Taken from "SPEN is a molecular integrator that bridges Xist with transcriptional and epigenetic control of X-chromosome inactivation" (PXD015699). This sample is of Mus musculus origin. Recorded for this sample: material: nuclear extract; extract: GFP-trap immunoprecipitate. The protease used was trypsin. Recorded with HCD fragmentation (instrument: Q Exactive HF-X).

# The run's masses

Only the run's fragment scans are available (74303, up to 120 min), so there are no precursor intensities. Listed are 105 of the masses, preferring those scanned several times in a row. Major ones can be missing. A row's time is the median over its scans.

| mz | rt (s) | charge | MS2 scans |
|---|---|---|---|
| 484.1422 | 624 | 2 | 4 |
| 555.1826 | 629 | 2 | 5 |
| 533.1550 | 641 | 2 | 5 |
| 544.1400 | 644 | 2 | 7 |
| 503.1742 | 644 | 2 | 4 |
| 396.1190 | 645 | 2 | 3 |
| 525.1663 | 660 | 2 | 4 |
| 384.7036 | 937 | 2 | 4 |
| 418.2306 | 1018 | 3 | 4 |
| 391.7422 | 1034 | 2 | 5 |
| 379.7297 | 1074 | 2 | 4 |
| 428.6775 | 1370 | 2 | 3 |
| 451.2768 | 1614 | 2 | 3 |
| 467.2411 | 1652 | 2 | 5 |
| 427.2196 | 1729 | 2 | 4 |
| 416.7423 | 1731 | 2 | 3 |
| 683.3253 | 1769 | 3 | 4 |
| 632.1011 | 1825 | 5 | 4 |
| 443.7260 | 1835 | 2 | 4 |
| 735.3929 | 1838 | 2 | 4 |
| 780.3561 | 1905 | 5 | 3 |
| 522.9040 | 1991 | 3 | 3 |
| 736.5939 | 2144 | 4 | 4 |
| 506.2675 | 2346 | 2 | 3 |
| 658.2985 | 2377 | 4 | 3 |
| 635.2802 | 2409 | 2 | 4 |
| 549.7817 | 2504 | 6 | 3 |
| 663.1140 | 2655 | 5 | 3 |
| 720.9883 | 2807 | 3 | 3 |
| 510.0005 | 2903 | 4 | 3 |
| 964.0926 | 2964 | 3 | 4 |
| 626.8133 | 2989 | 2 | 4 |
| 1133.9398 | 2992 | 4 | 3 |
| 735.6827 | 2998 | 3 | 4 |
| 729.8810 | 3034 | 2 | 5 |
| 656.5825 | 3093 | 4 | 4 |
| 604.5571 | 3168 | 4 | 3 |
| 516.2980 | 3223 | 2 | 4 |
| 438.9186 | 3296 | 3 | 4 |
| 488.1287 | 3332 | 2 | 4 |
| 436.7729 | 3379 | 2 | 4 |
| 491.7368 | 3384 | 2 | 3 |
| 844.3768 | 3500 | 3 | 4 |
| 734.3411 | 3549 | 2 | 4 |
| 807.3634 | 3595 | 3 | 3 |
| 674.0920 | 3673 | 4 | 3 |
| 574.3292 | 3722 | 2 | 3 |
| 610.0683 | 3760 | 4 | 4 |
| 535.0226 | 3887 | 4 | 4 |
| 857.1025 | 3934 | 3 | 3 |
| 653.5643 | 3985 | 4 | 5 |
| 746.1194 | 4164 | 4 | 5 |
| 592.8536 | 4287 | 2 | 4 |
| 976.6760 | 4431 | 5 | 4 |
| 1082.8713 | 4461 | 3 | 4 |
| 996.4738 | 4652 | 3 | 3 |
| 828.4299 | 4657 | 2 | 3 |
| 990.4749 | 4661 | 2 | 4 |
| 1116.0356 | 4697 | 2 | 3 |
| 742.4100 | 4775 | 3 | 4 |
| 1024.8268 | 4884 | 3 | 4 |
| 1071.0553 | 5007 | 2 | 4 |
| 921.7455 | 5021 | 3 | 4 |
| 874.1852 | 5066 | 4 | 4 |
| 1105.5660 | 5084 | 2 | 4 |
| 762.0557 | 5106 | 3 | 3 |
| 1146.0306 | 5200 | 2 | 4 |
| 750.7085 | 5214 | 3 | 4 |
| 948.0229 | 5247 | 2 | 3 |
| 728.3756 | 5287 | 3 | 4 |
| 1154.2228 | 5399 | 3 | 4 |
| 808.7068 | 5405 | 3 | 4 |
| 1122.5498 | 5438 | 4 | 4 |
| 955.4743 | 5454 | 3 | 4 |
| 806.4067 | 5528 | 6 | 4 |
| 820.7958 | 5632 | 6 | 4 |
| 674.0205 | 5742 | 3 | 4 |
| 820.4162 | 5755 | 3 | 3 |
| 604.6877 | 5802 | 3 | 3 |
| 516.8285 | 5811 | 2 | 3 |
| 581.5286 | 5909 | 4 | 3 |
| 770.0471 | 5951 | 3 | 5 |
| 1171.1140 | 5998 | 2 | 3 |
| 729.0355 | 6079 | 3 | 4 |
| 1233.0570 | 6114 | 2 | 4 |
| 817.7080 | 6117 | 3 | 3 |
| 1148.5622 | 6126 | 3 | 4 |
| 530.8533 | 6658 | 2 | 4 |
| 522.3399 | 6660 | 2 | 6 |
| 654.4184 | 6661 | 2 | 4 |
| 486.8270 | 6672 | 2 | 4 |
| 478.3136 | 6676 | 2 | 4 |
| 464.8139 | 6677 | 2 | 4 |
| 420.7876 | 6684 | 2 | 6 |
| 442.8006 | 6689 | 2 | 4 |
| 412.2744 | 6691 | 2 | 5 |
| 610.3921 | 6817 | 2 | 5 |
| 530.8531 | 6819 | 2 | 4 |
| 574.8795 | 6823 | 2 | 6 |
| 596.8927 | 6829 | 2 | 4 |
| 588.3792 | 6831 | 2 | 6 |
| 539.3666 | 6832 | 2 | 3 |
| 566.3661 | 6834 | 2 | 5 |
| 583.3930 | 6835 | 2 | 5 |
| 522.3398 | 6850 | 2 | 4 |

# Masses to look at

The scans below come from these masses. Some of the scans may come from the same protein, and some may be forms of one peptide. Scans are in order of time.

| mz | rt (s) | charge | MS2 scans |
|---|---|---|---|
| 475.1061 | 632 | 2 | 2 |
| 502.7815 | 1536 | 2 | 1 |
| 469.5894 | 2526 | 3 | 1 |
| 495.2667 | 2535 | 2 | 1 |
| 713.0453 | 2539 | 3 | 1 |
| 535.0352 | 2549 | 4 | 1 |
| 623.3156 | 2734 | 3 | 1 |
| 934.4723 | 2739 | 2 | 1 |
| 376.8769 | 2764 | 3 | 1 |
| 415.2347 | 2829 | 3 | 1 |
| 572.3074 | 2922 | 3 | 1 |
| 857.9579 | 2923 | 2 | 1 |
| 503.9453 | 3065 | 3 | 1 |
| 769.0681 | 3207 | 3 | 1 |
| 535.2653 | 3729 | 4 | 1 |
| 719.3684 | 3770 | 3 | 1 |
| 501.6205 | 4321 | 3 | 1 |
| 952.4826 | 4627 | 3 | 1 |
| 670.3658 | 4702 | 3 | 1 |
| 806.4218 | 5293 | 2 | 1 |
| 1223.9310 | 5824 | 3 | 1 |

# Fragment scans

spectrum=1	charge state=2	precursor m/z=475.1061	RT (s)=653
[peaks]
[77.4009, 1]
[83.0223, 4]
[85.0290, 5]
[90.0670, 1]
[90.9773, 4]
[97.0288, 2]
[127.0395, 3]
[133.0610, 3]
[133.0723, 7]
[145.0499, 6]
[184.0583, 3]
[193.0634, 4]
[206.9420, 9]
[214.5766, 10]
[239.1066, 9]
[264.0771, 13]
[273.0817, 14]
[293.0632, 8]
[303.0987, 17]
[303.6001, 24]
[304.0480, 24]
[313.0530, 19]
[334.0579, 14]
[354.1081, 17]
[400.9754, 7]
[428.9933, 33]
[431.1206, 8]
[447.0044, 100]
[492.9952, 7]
Likeliest peptide: not identified

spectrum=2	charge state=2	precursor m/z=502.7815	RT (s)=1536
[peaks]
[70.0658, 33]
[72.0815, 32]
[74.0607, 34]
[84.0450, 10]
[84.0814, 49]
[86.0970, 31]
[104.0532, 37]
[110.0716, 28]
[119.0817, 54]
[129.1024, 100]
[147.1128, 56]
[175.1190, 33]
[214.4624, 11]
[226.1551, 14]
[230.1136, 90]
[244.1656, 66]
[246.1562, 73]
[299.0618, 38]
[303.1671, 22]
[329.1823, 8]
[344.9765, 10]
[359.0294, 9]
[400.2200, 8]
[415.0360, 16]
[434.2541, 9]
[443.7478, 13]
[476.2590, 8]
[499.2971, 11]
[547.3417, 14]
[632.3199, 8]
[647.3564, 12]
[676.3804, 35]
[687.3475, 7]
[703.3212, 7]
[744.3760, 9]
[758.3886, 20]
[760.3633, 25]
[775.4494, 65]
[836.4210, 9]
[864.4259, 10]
Likeliest peptide: TQVELMRK
Match probability: 99%
Runners-up: none close
Ions assigned: 72.0815 is imm V, 74.0607 is a1, 84.0450 is imm E-H2O, 84.0814 is imm K-NH3, 86.0970 is imm L/I, 104.0532 is imm M, 129.1024 is y1-H2O, 147.1128 is y1, 230.1136 is b2, 329.1823 is b3, 434.2541 is y3, 443.7478 is y7-NH3²⁺, 547.3417 is y4, 676.3804 is y5, 775.4494 is y6

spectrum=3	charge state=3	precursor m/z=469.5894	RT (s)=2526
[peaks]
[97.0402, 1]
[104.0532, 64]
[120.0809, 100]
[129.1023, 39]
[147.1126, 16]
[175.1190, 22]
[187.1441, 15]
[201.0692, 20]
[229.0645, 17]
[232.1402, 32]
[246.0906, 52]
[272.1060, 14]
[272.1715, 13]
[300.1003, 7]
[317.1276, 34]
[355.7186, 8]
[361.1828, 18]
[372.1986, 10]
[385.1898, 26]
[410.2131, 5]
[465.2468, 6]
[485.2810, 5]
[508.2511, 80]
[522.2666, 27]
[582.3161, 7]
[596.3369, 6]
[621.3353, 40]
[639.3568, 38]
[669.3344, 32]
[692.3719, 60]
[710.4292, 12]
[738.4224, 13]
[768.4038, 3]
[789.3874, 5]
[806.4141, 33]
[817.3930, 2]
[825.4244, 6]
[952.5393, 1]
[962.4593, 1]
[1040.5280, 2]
Likeliest peptide: SQRPIGVFGNGFK
Match probability: 99%
Runners-up: none close
Ions assigned: 120.0809 is imm F, 129.1023 is y1-H2O, 147.1126 is y1, 372.1986 is b3, 465.2468 is y4, 522.2666 is y5, 596.3369 is y11²⁺, 639.3568 is b6, 669.3344 is y6, 710.4292 is a7, 738.4224 is b7, 768.4038 is y7, 825.4244 is y8
Probable second peptide in the scan: MNALFEGR [z=2] - 175.1190 is y1, 232.1402 is y2, 246.0906 is b2, 317.1276 is b3, 361.1828 is y3, 508.2511 is y4, 621.3353 is y5, 692.3719 is y6, 806.4141 is y7

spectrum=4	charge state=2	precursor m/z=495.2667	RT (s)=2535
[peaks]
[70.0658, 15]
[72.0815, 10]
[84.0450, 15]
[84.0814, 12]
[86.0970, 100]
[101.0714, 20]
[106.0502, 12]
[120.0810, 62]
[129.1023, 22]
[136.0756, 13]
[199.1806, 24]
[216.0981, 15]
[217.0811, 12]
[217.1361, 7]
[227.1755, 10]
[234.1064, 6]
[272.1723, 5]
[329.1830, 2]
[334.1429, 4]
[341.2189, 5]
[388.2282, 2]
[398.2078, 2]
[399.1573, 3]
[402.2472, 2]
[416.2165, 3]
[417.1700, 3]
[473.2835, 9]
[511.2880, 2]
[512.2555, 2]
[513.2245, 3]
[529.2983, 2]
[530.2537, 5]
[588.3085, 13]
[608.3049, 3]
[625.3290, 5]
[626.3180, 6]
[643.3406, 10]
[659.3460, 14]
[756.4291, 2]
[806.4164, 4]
Likeliest peptide: ILNSTNIQS
Match probability: 99%
Runners-up: none close
Ions assigned: 84.0450 is imm Q-NH3, 86.0970 is imm L/I, 101.0714 is imm Q, 106.0502 is y1, 199.1806 is a2, 216.0981 is y2-H2O, 217.0811 is y2-NH3, 227.1755 is b2, 234.1064 is y2, 329.1830 is y3-H2O, 341.2189 is b3, 416.2165 is int(LNST), 417.1700 is int(NSTN), 511.2880 is b5-H2O, 529.2983 is b5, 625.3290 is b6-H2O, 626.3180 is b6-NH3, 643.3406 is b6, 756.4291 is b7

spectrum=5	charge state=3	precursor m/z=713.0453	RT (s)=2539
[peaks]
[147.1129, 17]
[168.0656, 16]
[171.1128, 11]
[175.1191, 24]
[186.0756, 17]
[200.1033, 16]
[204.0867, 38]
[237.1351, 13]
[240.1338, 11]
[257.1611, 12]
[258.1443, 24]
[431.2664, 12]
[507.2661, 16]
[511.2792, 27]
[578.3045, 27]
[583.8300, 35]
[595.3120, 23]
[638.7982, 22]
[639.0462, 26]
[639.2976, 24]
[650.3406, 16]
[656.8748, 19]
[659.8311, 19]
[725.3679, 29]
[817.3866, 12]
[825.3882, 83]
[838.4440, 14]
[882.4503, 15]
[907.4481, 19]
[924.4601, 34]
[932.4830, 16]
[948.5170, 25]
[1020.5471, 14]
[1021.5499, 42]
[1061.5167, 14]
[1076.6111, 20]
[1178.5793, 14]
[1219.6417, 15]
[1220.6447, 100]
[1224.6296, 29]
Likeliest peptide: LRNYYDVHKELFQGVQK
Match probability: 99%
Runners-up: none close
Ions assigned: 147.1129 is y1, 257.1611 is y2-H2O, 258.1443 is y2-NH3, 431.2664 is y4, 595.3120 is b9²⁺, 656.8748 is y11²⁺, 659.8311 is b10²⁺, 825.3882 is b6, 882.4503 is b14²⁺, 924.4601 is b7, 948.5170 is y8, 1061.5167 is b8, 1076.6111 is y9

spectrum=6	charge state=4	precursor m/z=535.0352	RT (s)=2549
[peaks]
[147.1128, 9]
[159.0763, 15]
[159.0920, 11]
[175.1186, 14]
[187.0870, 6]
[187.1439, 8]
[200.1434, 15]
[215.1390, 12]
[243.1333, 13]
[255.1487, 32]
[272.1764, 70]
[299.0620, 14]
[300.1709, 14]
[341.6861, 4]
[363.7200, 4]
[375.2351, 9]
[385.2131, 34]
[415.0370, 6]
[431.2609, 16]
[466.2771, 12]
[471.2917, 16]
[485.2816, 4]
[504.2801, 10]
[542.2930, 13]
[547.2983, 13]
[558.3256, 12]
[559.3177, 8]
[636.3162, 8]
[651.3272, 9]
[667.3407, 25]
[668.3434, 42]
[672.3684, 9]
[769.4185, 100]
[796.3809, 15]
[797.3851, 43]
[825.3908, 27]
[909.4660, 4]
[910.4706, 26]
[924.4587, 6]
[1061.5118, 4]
The same neutral mass as scan 5, in a different charge state and at about the same time. The peaks in common include that scan's b6, b7, b8, y1 and y4.
Likeliest peptide: LRNYYDVHKELFQGVQK
Match probability: 90%
Runners-up: none close
Ions assigned: 147.1128 is y1, 431.2609 is y4, 542.2930 is y5-NH3, 547.2983 is b4, 559.3177 is y5, 825.3908 is b6, 924.4587 is b7, 1061.5118 is b8

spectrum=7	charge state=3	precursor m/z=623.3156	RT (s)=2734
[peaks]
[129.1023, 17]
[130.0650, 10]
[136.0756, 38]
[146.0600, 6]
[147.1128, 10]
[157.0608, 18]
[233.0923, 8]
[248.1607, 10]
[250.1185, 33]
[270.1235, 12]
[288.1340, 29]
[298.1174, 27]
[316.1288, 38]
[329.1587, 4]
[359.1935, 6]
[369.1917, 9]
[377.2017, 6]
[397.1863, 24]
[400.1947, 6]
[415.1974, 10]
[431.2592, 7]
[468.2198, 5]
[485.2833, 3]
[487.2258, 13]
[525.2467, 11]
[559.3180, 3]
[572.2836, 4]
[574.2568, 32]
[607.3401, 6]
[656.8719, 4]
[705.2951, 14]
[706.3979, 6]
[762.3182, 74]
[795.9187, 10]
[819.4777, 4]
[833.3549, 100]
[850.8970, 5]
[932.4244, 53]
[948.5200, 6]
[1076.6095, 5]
Compared with scan 6, this peptide measures about 269.19 Da lighter. Recurring here: that scan's y1, y4 and y5.
Likeliest peptide: NYYDVHKELFQGVQK
Match probability: 99%
Runners-up: none close
Ions assigned: 129.1023 is y1-H2O, 136.0756 is imm Y, 147.1128 is y1, 250.1185 is a2, 431.2592 is y4, 525.2467 is b8²⁺, 559.3180 is y5, 607.3401 is y10²⁺, 656.8719 is y11²⁺, 706.3979 is y6, 795.9187 is y13²⁺, 819.4777 is y7, 948.5200 is y8, 1076.6095 is y9

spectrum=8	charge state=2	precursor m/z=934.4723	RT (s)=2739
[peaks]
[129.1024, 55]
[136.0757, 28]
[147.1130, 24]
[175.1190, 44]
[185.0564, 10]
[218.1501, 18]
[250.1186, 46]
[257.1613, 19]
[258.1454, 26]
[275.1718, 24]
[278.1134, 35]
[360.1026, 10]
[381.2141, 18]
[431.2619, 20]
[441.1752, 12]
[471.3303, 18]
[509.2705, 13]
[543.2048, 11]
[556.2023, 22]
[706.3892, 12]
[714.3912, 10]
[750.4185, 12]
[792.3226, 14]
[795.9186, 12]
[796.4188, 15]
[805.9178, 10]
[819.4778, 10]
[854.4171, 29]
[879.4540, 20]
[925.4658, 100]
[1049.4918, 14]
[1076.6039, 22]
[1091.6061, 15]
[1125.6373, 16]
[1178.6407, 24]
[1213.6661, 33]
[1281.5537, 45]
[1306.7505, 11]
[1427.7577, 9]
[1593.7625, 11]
The same neutral mass as scan 7, in a different charge state and at about the same time. Shared peaks include that scan's y1, y4, y6, y7, y9 and y13²⁺.
Likeliest peptide: NYYDVHKELFQGVQK
Match probability: 99%
Runners-up: none close
Ions assigned: 129.1024 is y1-H2O, 136.0757 is imm Y, 147.1130 is y1, 250.1186 is a2, 257.1613 is y2-H2O, 258.1454 is y2-NH3, 275.1718 is y2, 278.1134 is b2, 431.2619 is y4, 441.1752 is b3, 556.2023 is b4, 706.3892 is y6, 714.3912 is y12²⁺, 792.3226 is b6, 795.9186 is y13²⁺, 796.4188 is y13²⁺+i, 819.4778 is y7, 925.4658 is precursor-H2O²⁺, 1076.6039 is y9, 1213.6661 is y10, 1427.7577 is y12, 1593.7625 is b13

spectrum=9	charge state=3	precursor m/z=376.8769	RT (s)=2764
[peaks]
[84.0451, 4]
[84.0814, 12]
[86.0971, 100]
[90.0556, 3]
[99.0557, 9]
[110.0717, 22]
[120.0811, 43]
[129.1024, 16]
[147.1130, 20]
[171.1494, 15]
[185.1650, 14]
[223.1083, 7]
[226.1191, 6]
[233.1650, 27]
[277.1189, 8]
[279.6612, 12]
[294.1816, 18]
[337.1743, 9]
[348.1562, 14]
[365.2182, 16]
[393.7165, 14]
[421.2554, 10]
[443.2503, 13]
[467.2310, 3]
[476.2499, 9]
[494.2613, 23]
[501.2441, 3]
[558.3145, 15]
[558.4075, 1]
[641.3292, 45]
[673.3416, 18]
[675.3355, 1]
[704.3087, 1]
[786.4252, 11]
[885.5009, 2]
Likeliest peptide: GSVVLDHVFR
Match probability: 99%
Runners-up: none close
Ions assigned: 86.0971 is imm L/I, 110.0717 is imm H, 120.0811 is imm F, 226.1191 is b3-H2O, 279.6612 is y4²⁺, 337.1743 is y5²⁺, 393.7165 is y6²⁺, 421.2554 is y3, 443.2503 is y7²⁺, 558.3145 is y4, 673.3416 is y5, 786.4252 is y6, 885.5009 is y7

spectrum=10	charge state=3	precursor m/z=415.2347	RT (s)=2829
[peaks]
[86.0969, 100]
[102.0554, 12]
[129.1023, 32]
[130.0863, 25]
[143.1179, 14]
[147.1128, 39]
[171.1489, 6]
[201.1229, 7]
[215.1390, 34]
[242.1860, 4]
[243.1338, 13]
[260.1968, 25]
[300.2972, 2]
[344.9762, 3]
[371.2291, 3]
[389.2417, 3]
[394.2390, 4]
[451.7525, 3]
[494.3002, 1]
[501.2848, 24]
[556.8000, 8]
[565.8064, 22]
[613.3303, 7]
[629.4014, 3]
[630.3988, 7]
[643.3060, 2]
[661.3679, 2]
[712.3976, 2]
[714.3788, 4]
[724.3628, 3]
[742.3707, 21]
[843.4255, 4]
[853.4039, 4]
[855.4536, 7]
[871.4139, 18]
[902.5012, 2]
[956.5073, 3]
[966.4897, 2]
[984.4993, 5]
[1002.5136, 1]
Likeliest peptide: LEVDRLEELK
Match probability: 99%
Runners-up: none close
Ions assigned: 86.0969 is imm L/I, 102.0554 is imm E, 129.1023 is y1-H2O, 130.0863 is y1-NH3, 147.1128 is y1, 215.1390 is a2, 242.1860 is y2-H2O, 243.1338 is b2, 260.1968 is y2, 371.2291 is y3-H2O, 389.2417 is y3, 394.2390 is y6²⁺, 451.7525 is y7²⁺, 501.2848 is y8²⁺, 556.8000 is y9-H2O²⁺, 565.8064 is y9²⁺, 613.3303 is b5, 855.4536 is b7, 902.5012 is y7, 956.5073 is a8, 966.4897 is b8-H2O, 984.4993 is b8

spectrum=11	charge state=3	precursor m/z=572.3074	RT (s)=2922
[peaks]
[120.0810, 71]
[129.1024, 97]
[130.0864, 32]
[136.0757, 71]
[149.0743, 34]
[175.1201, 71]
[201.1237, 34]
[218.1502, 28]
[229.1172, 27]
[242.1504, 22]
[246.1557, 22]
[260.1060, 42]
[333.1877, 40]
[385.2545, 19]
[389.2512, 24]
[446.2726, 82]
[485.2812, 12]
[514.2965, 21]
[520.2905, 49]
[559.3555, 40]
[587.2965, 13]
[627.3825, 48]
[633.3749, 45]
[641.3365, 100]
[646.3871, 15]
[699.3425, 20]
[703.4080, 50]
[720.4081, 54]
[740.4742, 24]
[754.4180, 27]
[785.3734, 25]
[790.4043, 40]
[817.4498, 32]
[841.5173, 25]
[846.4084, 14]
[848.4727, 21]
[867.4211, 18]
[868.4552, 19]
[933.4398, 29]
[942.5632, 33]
Likeliest peptide: ANKENLDLNGSILSAR
Match probability: 99%
Runners-up: none close
Ions assigned: 175.1201 is y1, 246.1557 is y2, 333.1877 is y3, 446.2726 is y4, 559.3555 is y5, 646.3871 is y6, 703.4080 is y7, 785.3734 is b7, 817.4498 is y8

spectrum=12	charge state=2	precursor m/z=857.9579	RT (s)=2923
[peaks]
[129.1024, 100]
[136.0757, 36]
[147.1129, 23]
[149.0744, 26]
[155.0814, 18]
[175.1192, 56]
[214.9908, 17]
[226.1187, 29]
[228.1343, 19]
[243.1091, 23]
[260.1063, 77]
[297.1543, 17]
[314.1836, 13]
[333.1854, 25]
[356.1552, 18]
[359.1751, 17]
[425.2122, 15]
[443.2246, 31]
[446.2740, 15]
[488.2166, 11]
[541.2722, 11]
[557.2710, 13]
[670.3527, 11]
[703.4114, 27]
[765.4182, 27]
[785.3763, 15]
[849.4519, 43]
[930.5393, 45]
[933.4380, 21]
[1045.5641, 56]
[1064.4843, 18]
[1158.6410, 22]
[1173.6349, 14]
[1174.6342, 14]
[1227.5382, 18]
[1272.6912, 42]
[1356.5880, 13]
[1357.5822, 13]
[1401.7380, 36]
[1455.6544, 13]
The same neutral mass as scan 11, in a different charge state and at about the same time. The peaks in common include scan 11's b7, y1, y3, y4 and y7.
Likeliest peptide: ANKENLDLNGSILSAR
Match probability: 99%
Runners-up: none close
Ions assigned: 175.1192 is y1, 228.1343 is int(NL), 297.1543 is b3-NH3, 314.1836 is b3, 333.1854 is y3, 425.2122 is b4-H2O, 443.2246 is b4, 446.2740 is y4, 557.2710 is b5, 670.3527 is b6, 703.4114 is y7, 765.4182 is y14²⁺, 785.3763 is b7, 849.4519 is precursor-NH3²⁺, 930.5393 is y9, 1045.5641 is y10, 1158.6410 is y11, 1272.6912 is y12, 1401.7380 is y13

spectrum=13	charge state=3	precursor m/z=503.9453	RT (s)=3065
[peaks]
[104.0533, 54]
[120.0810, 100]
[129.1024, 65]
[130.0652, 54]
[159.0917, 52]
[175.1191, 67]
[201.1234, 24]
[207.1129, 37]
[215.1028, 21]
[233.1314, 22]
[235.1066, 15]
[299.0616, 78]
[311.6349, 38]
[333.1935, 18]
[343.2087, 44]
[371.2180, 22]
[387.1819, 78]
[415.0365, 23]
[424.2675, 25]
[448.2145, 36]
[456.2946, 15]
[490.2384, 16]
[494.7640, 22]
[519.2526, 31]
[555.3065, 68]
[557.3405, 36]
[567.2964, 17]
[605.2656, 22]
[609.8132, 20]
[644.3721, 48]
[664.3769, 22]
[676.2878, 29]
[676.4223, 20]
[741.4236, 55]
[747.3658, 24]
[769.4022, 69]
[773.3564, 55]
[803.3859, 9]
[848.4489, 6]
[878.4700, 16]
Likeliest peptide: RLPGMVDPSTLPAR
Match probability: 99%
Runners-up: none close
Ions assigned: 104.0533 is imm M, 175.1191 is y1, 343.2087 is y3, 371.2180 is y7²⁺, 424.2675 is b4, 456.2946 is y4, 519.2526 is b10-NH3²⁺, 555.3065 is b5, 557.3405 is y5, 644.3721 is y6, 741.4236 is y7, 769.4022 is b7, 848.4489 is b8-H2O

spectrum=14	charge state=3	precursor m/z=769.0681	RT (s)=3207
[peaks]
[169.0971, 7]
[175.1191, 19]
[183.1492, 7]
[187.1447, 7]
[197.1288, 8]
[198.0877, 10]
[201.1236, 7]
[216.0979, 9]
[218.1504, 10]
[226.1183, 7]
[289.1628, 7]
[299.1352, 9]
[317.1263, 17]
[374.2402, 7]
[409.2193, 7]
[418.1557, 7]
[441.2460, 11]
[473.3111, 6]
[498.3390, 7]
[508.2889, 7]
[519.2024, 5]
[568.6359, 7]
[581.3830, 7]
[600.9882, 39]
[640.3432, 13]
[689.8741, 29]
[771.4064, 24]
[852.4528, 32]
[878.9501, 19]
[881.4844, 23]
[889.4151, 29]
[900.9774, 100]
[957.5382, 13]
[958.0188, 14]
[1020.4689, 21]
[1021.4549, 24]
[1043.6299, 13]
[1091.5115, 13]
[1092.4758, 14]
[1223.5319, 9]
Likeliest peptide: SSENIDKDMNKGPFVAVVGVAK
Match probability: 60%
Runners-up: none close
Ions assigned: 201.1236 is y2-NH3, 218.1504 is y2, 374.2402 is y4, 418.1557 is b4, 473.3111 is y5, 1043.6299 is y11

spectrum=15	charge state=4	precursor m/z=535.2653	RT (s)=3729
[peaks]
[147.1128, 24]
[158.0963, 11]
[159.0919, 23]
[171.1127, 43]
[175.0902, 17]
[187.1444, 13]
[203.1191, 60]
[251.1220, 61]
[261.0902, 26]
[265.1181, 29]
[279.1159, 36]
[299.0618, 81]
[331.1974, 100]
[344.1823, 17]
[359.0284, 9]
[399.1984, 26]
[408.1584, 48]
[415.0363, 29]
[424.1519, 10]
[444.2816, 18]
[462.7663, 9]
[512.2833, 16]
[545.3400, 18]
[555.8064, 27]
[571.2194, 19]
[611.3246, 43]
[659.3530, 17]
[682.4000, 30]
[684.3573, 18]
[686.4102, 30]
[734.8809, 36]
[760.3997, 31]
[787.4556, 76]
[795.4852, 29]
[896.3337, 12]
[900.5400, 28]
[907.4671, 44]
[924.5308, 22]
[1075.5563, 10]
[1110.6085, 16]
Likeliest peptide: FMEYVTEQWELHRLEK
Match probability: 99%
Runners-up: none close
Ions assigned: 147.1128 is y1, 159.0919 is imm W, 251.1220 is a2, 279.1159 is b2, 408.1584 is b3, 424.1519 is int(MEY), 462.7663 is y7²⁺, 545.3400 is y4, 555.8064 is y8²⁺, 571.2194 is b4, 611.3246 is y9-NH3²⁺, 682.4000 is y5, 684.3573 is y10²⁺, 734.8809 is y11²⁺, 795.4852 is y6, 924.5308 is y7, 1110.6085 is y8
Probable second peptide in the scan: GIITEIIPSK [z=2] - 171.1127 is b2, 331.1974 is y3, 444.2816 is y4, 686.4102 is y6, 787.4556 is y7, 900.5400 is y8

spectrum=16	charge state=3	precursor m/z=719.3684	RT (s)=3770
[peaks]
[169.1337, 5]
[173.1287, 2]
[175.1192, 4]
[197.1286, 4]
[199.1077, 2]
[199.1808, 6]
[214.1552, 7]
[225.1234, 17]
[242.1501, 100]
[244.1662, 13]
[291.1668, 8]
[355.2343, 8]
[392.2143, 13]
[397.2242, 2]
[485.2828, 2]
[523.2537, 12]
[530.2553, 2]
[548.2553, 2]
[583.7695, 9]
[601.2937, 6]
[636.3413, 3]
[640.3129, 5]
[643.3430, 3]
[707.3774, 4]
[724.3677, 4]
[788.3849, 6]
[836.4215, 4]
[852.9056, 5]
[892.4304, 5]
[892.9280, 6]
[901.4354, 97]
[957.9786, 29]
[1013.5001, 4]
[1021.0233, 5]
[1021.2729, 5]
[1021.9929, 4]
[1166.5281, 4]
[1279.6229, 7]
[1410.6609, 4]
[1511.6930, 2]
Likeliest peptide: LQIPEEEREPVEAIMTGSK
Match probability: 99%
Runners-up: none close
Ions assigned: 169.1337 is int(PV-CO), 197.1286 is int(PV), 214.1552 is a2, 225.1234 is b2-NH3, 242.1501 is b2, 291.1668 is y3, 355.2343 is b3, 392.2143 is y4, 523.2537 is y5, 601.2937 is y16³⁺, 636.3413 is y6, 707.3774 is y7, 788.3849 is y14²⁺, 836.4215 is y8, 852.9056 is y15²⁺, 892.4304 is y16-H2O²⁺, 892.9280 is y16-NH3²⁺, 901.4354 is y16²⁺, 957.9786 is y17²⁺, 1013.5001 is y18-NH3²⁺

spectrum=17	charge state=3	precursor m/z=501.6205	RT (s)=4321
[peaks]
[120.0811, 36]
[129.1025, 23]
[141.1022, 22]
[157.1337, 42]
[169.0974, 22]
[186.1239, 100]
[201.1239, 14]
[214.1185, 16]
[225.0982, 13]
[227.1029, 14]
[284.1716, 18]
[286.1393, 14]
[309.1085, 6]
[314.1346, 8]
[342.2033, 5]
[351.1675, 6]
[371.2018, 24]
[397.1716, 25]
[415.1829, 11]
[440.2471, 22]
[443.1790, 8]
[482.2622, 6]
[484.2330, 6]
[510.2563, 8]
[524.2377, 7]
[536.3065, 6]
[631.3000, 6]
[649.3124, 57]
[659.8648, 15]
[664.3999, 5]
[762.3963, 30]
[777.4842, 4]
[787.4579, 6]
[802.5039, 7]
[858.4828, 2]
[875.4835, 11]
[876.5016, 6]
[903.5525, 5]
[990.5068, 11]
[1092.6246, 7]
Likeliest peptide: ALPESEVLKLFEK
Match probability: 90%
Runners-up: none close
Ions assigned: 120.0811 is imm F, 129.1025 is y1-H2O, 157.1337 is a2, 440.2471 is y11³⁺, 536.3065 is y4, 659.8648 is y11²⁺, 664.3999 is y5, 777.4842 is y6, 1092.6246 is y9
Probable second peptide in the scan: NVEGLDLLFMSHK [z=3] - 214.1185 is b2, 284.1716 is y2, 371.2018 is y3, 649.3124 is y5, 762.3963 is y6, 875.4835 is y7, 990.5068 is y8

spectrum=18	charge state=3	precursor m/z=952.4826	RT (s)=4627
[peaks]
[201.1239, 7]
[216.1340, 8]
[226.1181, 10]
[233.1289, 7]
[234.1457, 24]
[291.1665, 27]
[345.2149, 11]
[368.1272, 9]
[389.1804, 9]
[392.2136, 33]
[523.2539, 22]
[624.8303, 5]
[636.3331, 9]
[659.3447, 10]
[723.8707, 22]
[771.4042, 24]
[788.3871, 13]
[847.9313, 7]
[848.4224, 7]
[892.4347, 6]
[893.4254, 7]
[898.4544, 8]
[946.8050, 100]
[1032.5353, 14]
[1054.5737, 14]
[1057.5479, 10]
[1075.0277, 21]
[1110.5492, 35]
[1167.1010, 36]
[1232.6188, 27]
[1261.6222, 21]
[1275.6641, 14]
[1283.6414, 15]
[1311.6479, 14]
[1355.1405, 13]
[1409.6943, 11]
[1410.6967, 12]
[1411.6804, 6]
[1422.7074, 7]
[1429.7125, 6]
Against scan 16, this peptide measures about 699.34 Da heavier. Shared peaks include scan 16's y3, y4, y5, y6 and y14²⁺. Moved by the same mass: scan 16's b3 to 1054.5737 (b8 here).
Likeliest peptide: ELWDRLQIPEEEREPVEAIMTGSK
Match probability: 99%
Runners-up: none close
Ions assigned: 216.1340 is y2-H2O, 234.1457 is y2, 291.1665 is y3, 392.2136 is y4, 523.2539 is y5, 636.3331 is y6, 659.3447 is y12²⁺, 723.8707 is y13²⁺, 788.3871 is y14²⁺, 847.9313 is b13²⁺, 892.4347 is y16-H2O²⁺, 946.8050 is precursor-NH3³⁺, 1032.5353 is y10, 1054.5737 is b8, 1075.0277 is b17²⁺, 1110.5492 is b18²⁺, 1167.1010 is b19²⁺, 1232.6188 is b20²⁺, 1311.6479 is b22²⁺, 1355.1405 is b23²⁺, 1409.6943 is b11, 1410.6967 is b11+i, 1429.7125 is y13-NH3

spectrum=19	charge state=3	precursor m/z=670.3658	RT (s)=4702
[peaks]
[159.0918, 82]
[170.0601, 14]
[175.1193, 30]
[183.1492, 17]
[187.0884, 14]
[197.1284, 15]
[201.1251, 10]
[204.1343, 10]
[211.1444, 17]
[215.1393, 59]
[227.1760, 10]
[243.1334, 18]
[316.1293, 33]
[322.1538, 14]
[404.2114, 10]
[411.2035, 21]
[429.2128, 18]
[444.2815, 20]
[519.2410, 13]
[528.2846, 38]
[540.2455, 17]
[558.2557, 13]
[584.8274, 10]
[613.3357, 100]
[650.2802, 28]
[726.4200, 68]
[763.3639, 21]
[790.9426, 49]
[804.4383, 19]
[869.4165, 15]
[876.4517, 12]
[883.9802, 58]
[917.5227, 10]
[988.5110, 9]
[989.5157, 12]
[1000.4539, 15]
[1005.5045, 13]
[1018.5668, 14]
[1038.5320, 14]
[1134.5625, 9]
Likeliest peptide: EIWELIGIPEEQRLQR
Match probability: 90%
Runners-up: none close
Ions assigned: 159.0918 is imm W, 175.1193 is y1, 183.1492 is int(IP-CO), 211.1444 is int(IP), 215.1393 is a2, 227.1760 is int(LI), 243.1334 is b2, 316.1293 is int(WE), 411.2035 is b3-H2O, 429.2128 is b3, 528.2846 is y8²⁺, 540.2455 is b4-H2O, 558.2557 is b4, 584.8274 is y9²⁺, 613.3357 is y10²⁺, 726.4200 is y12²⁺, 790.9426 is y13²⁺, 883.9802 is y14²⁺, 1038.5320 is y8-NH3

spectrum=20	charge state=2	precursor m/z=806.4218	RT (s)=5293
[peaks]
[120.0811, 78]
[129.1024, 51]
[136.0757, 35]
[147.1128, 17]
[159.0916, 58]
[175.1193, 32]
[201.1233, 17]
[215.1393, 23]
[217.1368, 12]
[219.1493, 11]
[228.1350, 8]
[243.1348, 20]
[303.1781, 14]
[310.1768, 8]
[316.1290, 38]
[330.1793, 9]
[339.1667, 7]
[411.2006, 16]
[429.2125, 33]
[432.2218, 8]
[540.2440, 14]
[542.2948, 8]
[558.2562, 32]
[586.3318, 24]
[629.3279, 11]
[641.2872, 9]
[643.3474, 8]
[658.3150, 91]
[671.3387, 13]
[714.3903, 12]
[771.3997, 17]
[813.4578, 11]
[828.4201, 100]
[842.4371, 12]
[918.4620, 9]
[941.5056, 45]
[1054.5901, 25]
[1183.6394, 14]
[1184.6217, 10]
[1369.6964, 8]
Compared with scan 19, this peptide measures about 397.25 Da lighter. Shared peaks include that scan's b2, b3, b4 and y1.
Likeliest peptide: EIWELIGIPEEQR
Match probability: 99%
Runners-up: none close
Ions assigned: 159.0916 is imm W, 175.1193 is y1, 215.1393 is a2, 243.1348 is b2, 303.1781 is y2, 316.1290 is int(WE), 411.2006 is b3-H2O, 429.2125 is b3, 432.2218 is y3, 540.2440 is b4-H2O, 542.2948 is int(IWEL), 558.2562 is b4, 641.2872 is y5-NH3, 643.3474 is a5, 658.3150 is y5, 671.3387 is b5, 771.3997 is y6, 828.4201 is y7, 941.5056 is y8, 1054.5901 is y9, 1183.6394 is y10

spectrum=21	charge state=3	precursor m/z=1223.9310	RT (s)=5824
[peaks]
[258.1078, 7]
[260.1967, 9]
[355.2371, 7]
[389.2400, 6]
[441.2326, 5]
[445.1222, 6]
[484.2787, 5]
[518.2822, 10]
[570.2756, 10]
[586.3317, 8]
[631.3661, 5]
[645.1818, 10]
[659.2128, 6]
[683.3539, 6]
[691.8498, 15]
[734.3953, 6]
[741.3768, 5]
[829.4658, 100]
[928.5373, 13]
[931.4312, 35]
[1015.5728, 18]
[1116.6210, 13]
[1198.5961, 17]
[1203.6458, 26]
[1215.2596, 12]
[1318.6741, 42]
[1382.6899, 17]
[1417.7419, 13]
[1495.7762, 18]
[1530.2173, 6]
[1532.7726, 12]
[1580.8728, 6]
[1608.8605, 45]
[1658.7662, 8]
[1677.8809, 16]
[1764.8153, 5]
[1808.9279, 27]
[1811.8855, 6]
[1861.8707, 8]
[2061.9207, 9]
Likeliest peptide: LLQEQEQELRDILCM(+15.99)PPCD(-18.01)VDSTSVPTLEELK
Match probability: 60%
Runners-up: none close
Ions assigned: 258.1078 is int(QE), 260.1967 is y2, 355.2371 is b3, 389.2400 is y3, 441.2326 is int(PTLE), 484.2787 is b4, 518.2822 is y4, 570.2756 is int(PTLEE), 631.3661 is y5, 691.8498 is b11²⁺, 741.3768 is b6, 829.4658 is y7, 928.5373 is y8, 1015.5728 is y9, 1116.6210 is y10, 1203.6458 is y11, 1318.6741 is y12, 1382.6899 is b11, 1417.7419 is y13, 1495.7762 is b12, 1580.8728 is a13, 1608.8605 is b13, 1811.8855 is y17, 2061.9207 is y19

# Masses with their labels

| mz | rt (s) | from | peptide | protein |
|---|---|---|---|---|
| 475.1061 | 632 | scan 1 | unknown | - |
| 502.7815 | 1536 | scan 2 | TQVELMRK | Prc1 |
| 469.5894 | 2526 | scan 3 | SQRPIGVFGNGFK | Morc4 |
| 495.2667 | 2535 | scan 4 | ILNSTNIQS | Prc1 |
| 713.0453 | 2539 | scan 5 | LRNYYDVHKELFQGVQK | Prc1 |
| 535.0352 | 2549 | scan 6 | LRNYYDVHKELFQGVQK | Prc1 |
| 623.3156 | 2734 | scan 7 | NYYDVHKELFQGVQK | Prc1 |
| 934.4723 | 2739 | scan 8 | NYYDVHKELFQGVQK | Prc1 |
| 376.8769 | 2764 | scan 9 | GSVVLDHVFR | Epb41l4a |
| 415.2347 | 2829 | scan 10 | LEVDRLEELK | Prc1 |
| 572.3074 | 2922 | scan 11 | ANKENLDLNGSILSAR | a variant or close relative of Prc1 |
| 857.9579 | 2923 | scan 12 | ANKENLDLNGSILSAR | a variant or close relative of Prc1 |
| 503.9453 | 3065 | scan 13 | RLPGMVDPSTLPAR | Morc4 |
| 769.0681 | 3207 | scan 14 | SSENIDKDMNKGPFVAVVGVAK (uncertain) | Morc4, if the peptide is right |
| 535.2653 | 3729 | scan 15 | FMEYVTEQWELHRLEK | Prc1 |
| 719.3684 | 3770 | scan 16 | LQIPEEEREPVEAIMTGSK | Prc1 |
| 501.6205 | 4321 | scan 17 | ALPESEVLKLFEK | Diaph3 |
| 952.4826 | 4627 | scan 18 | ELWDRLQIPEEEREPVEAIMTGSK | Prc1 |
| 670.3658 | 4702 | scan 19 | EIWELIGIPEEQRLQR | Prc1 |
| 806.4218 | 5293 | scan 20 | EIWELIGIPEEQR | Prc1 |
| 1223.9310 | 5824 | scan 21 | LLQEQEQELRDILCM(+15.99)PPCD(-18.01)VDSTSVPTLEELK (uncertain) | Prc1, if the peptide is right |

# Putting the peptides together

- Scans 2, 4, 5, 6, 7, 8, 10, 11, 12, 15, 16, 18, 19 and 20: 11 peptides of Protein regulator of cytokinesis 1 (Prc1, Q99K43) or of its close relatives. Scan 21 may belong here too.
- Scans 3 and 13: 2 peptides of MORC family CW-type zinc finger protein 4 (Morc4, Q8BMD7). These scans cover residues 114-126 and 434-447 of its 928 residues. Scan 14 may belong here too.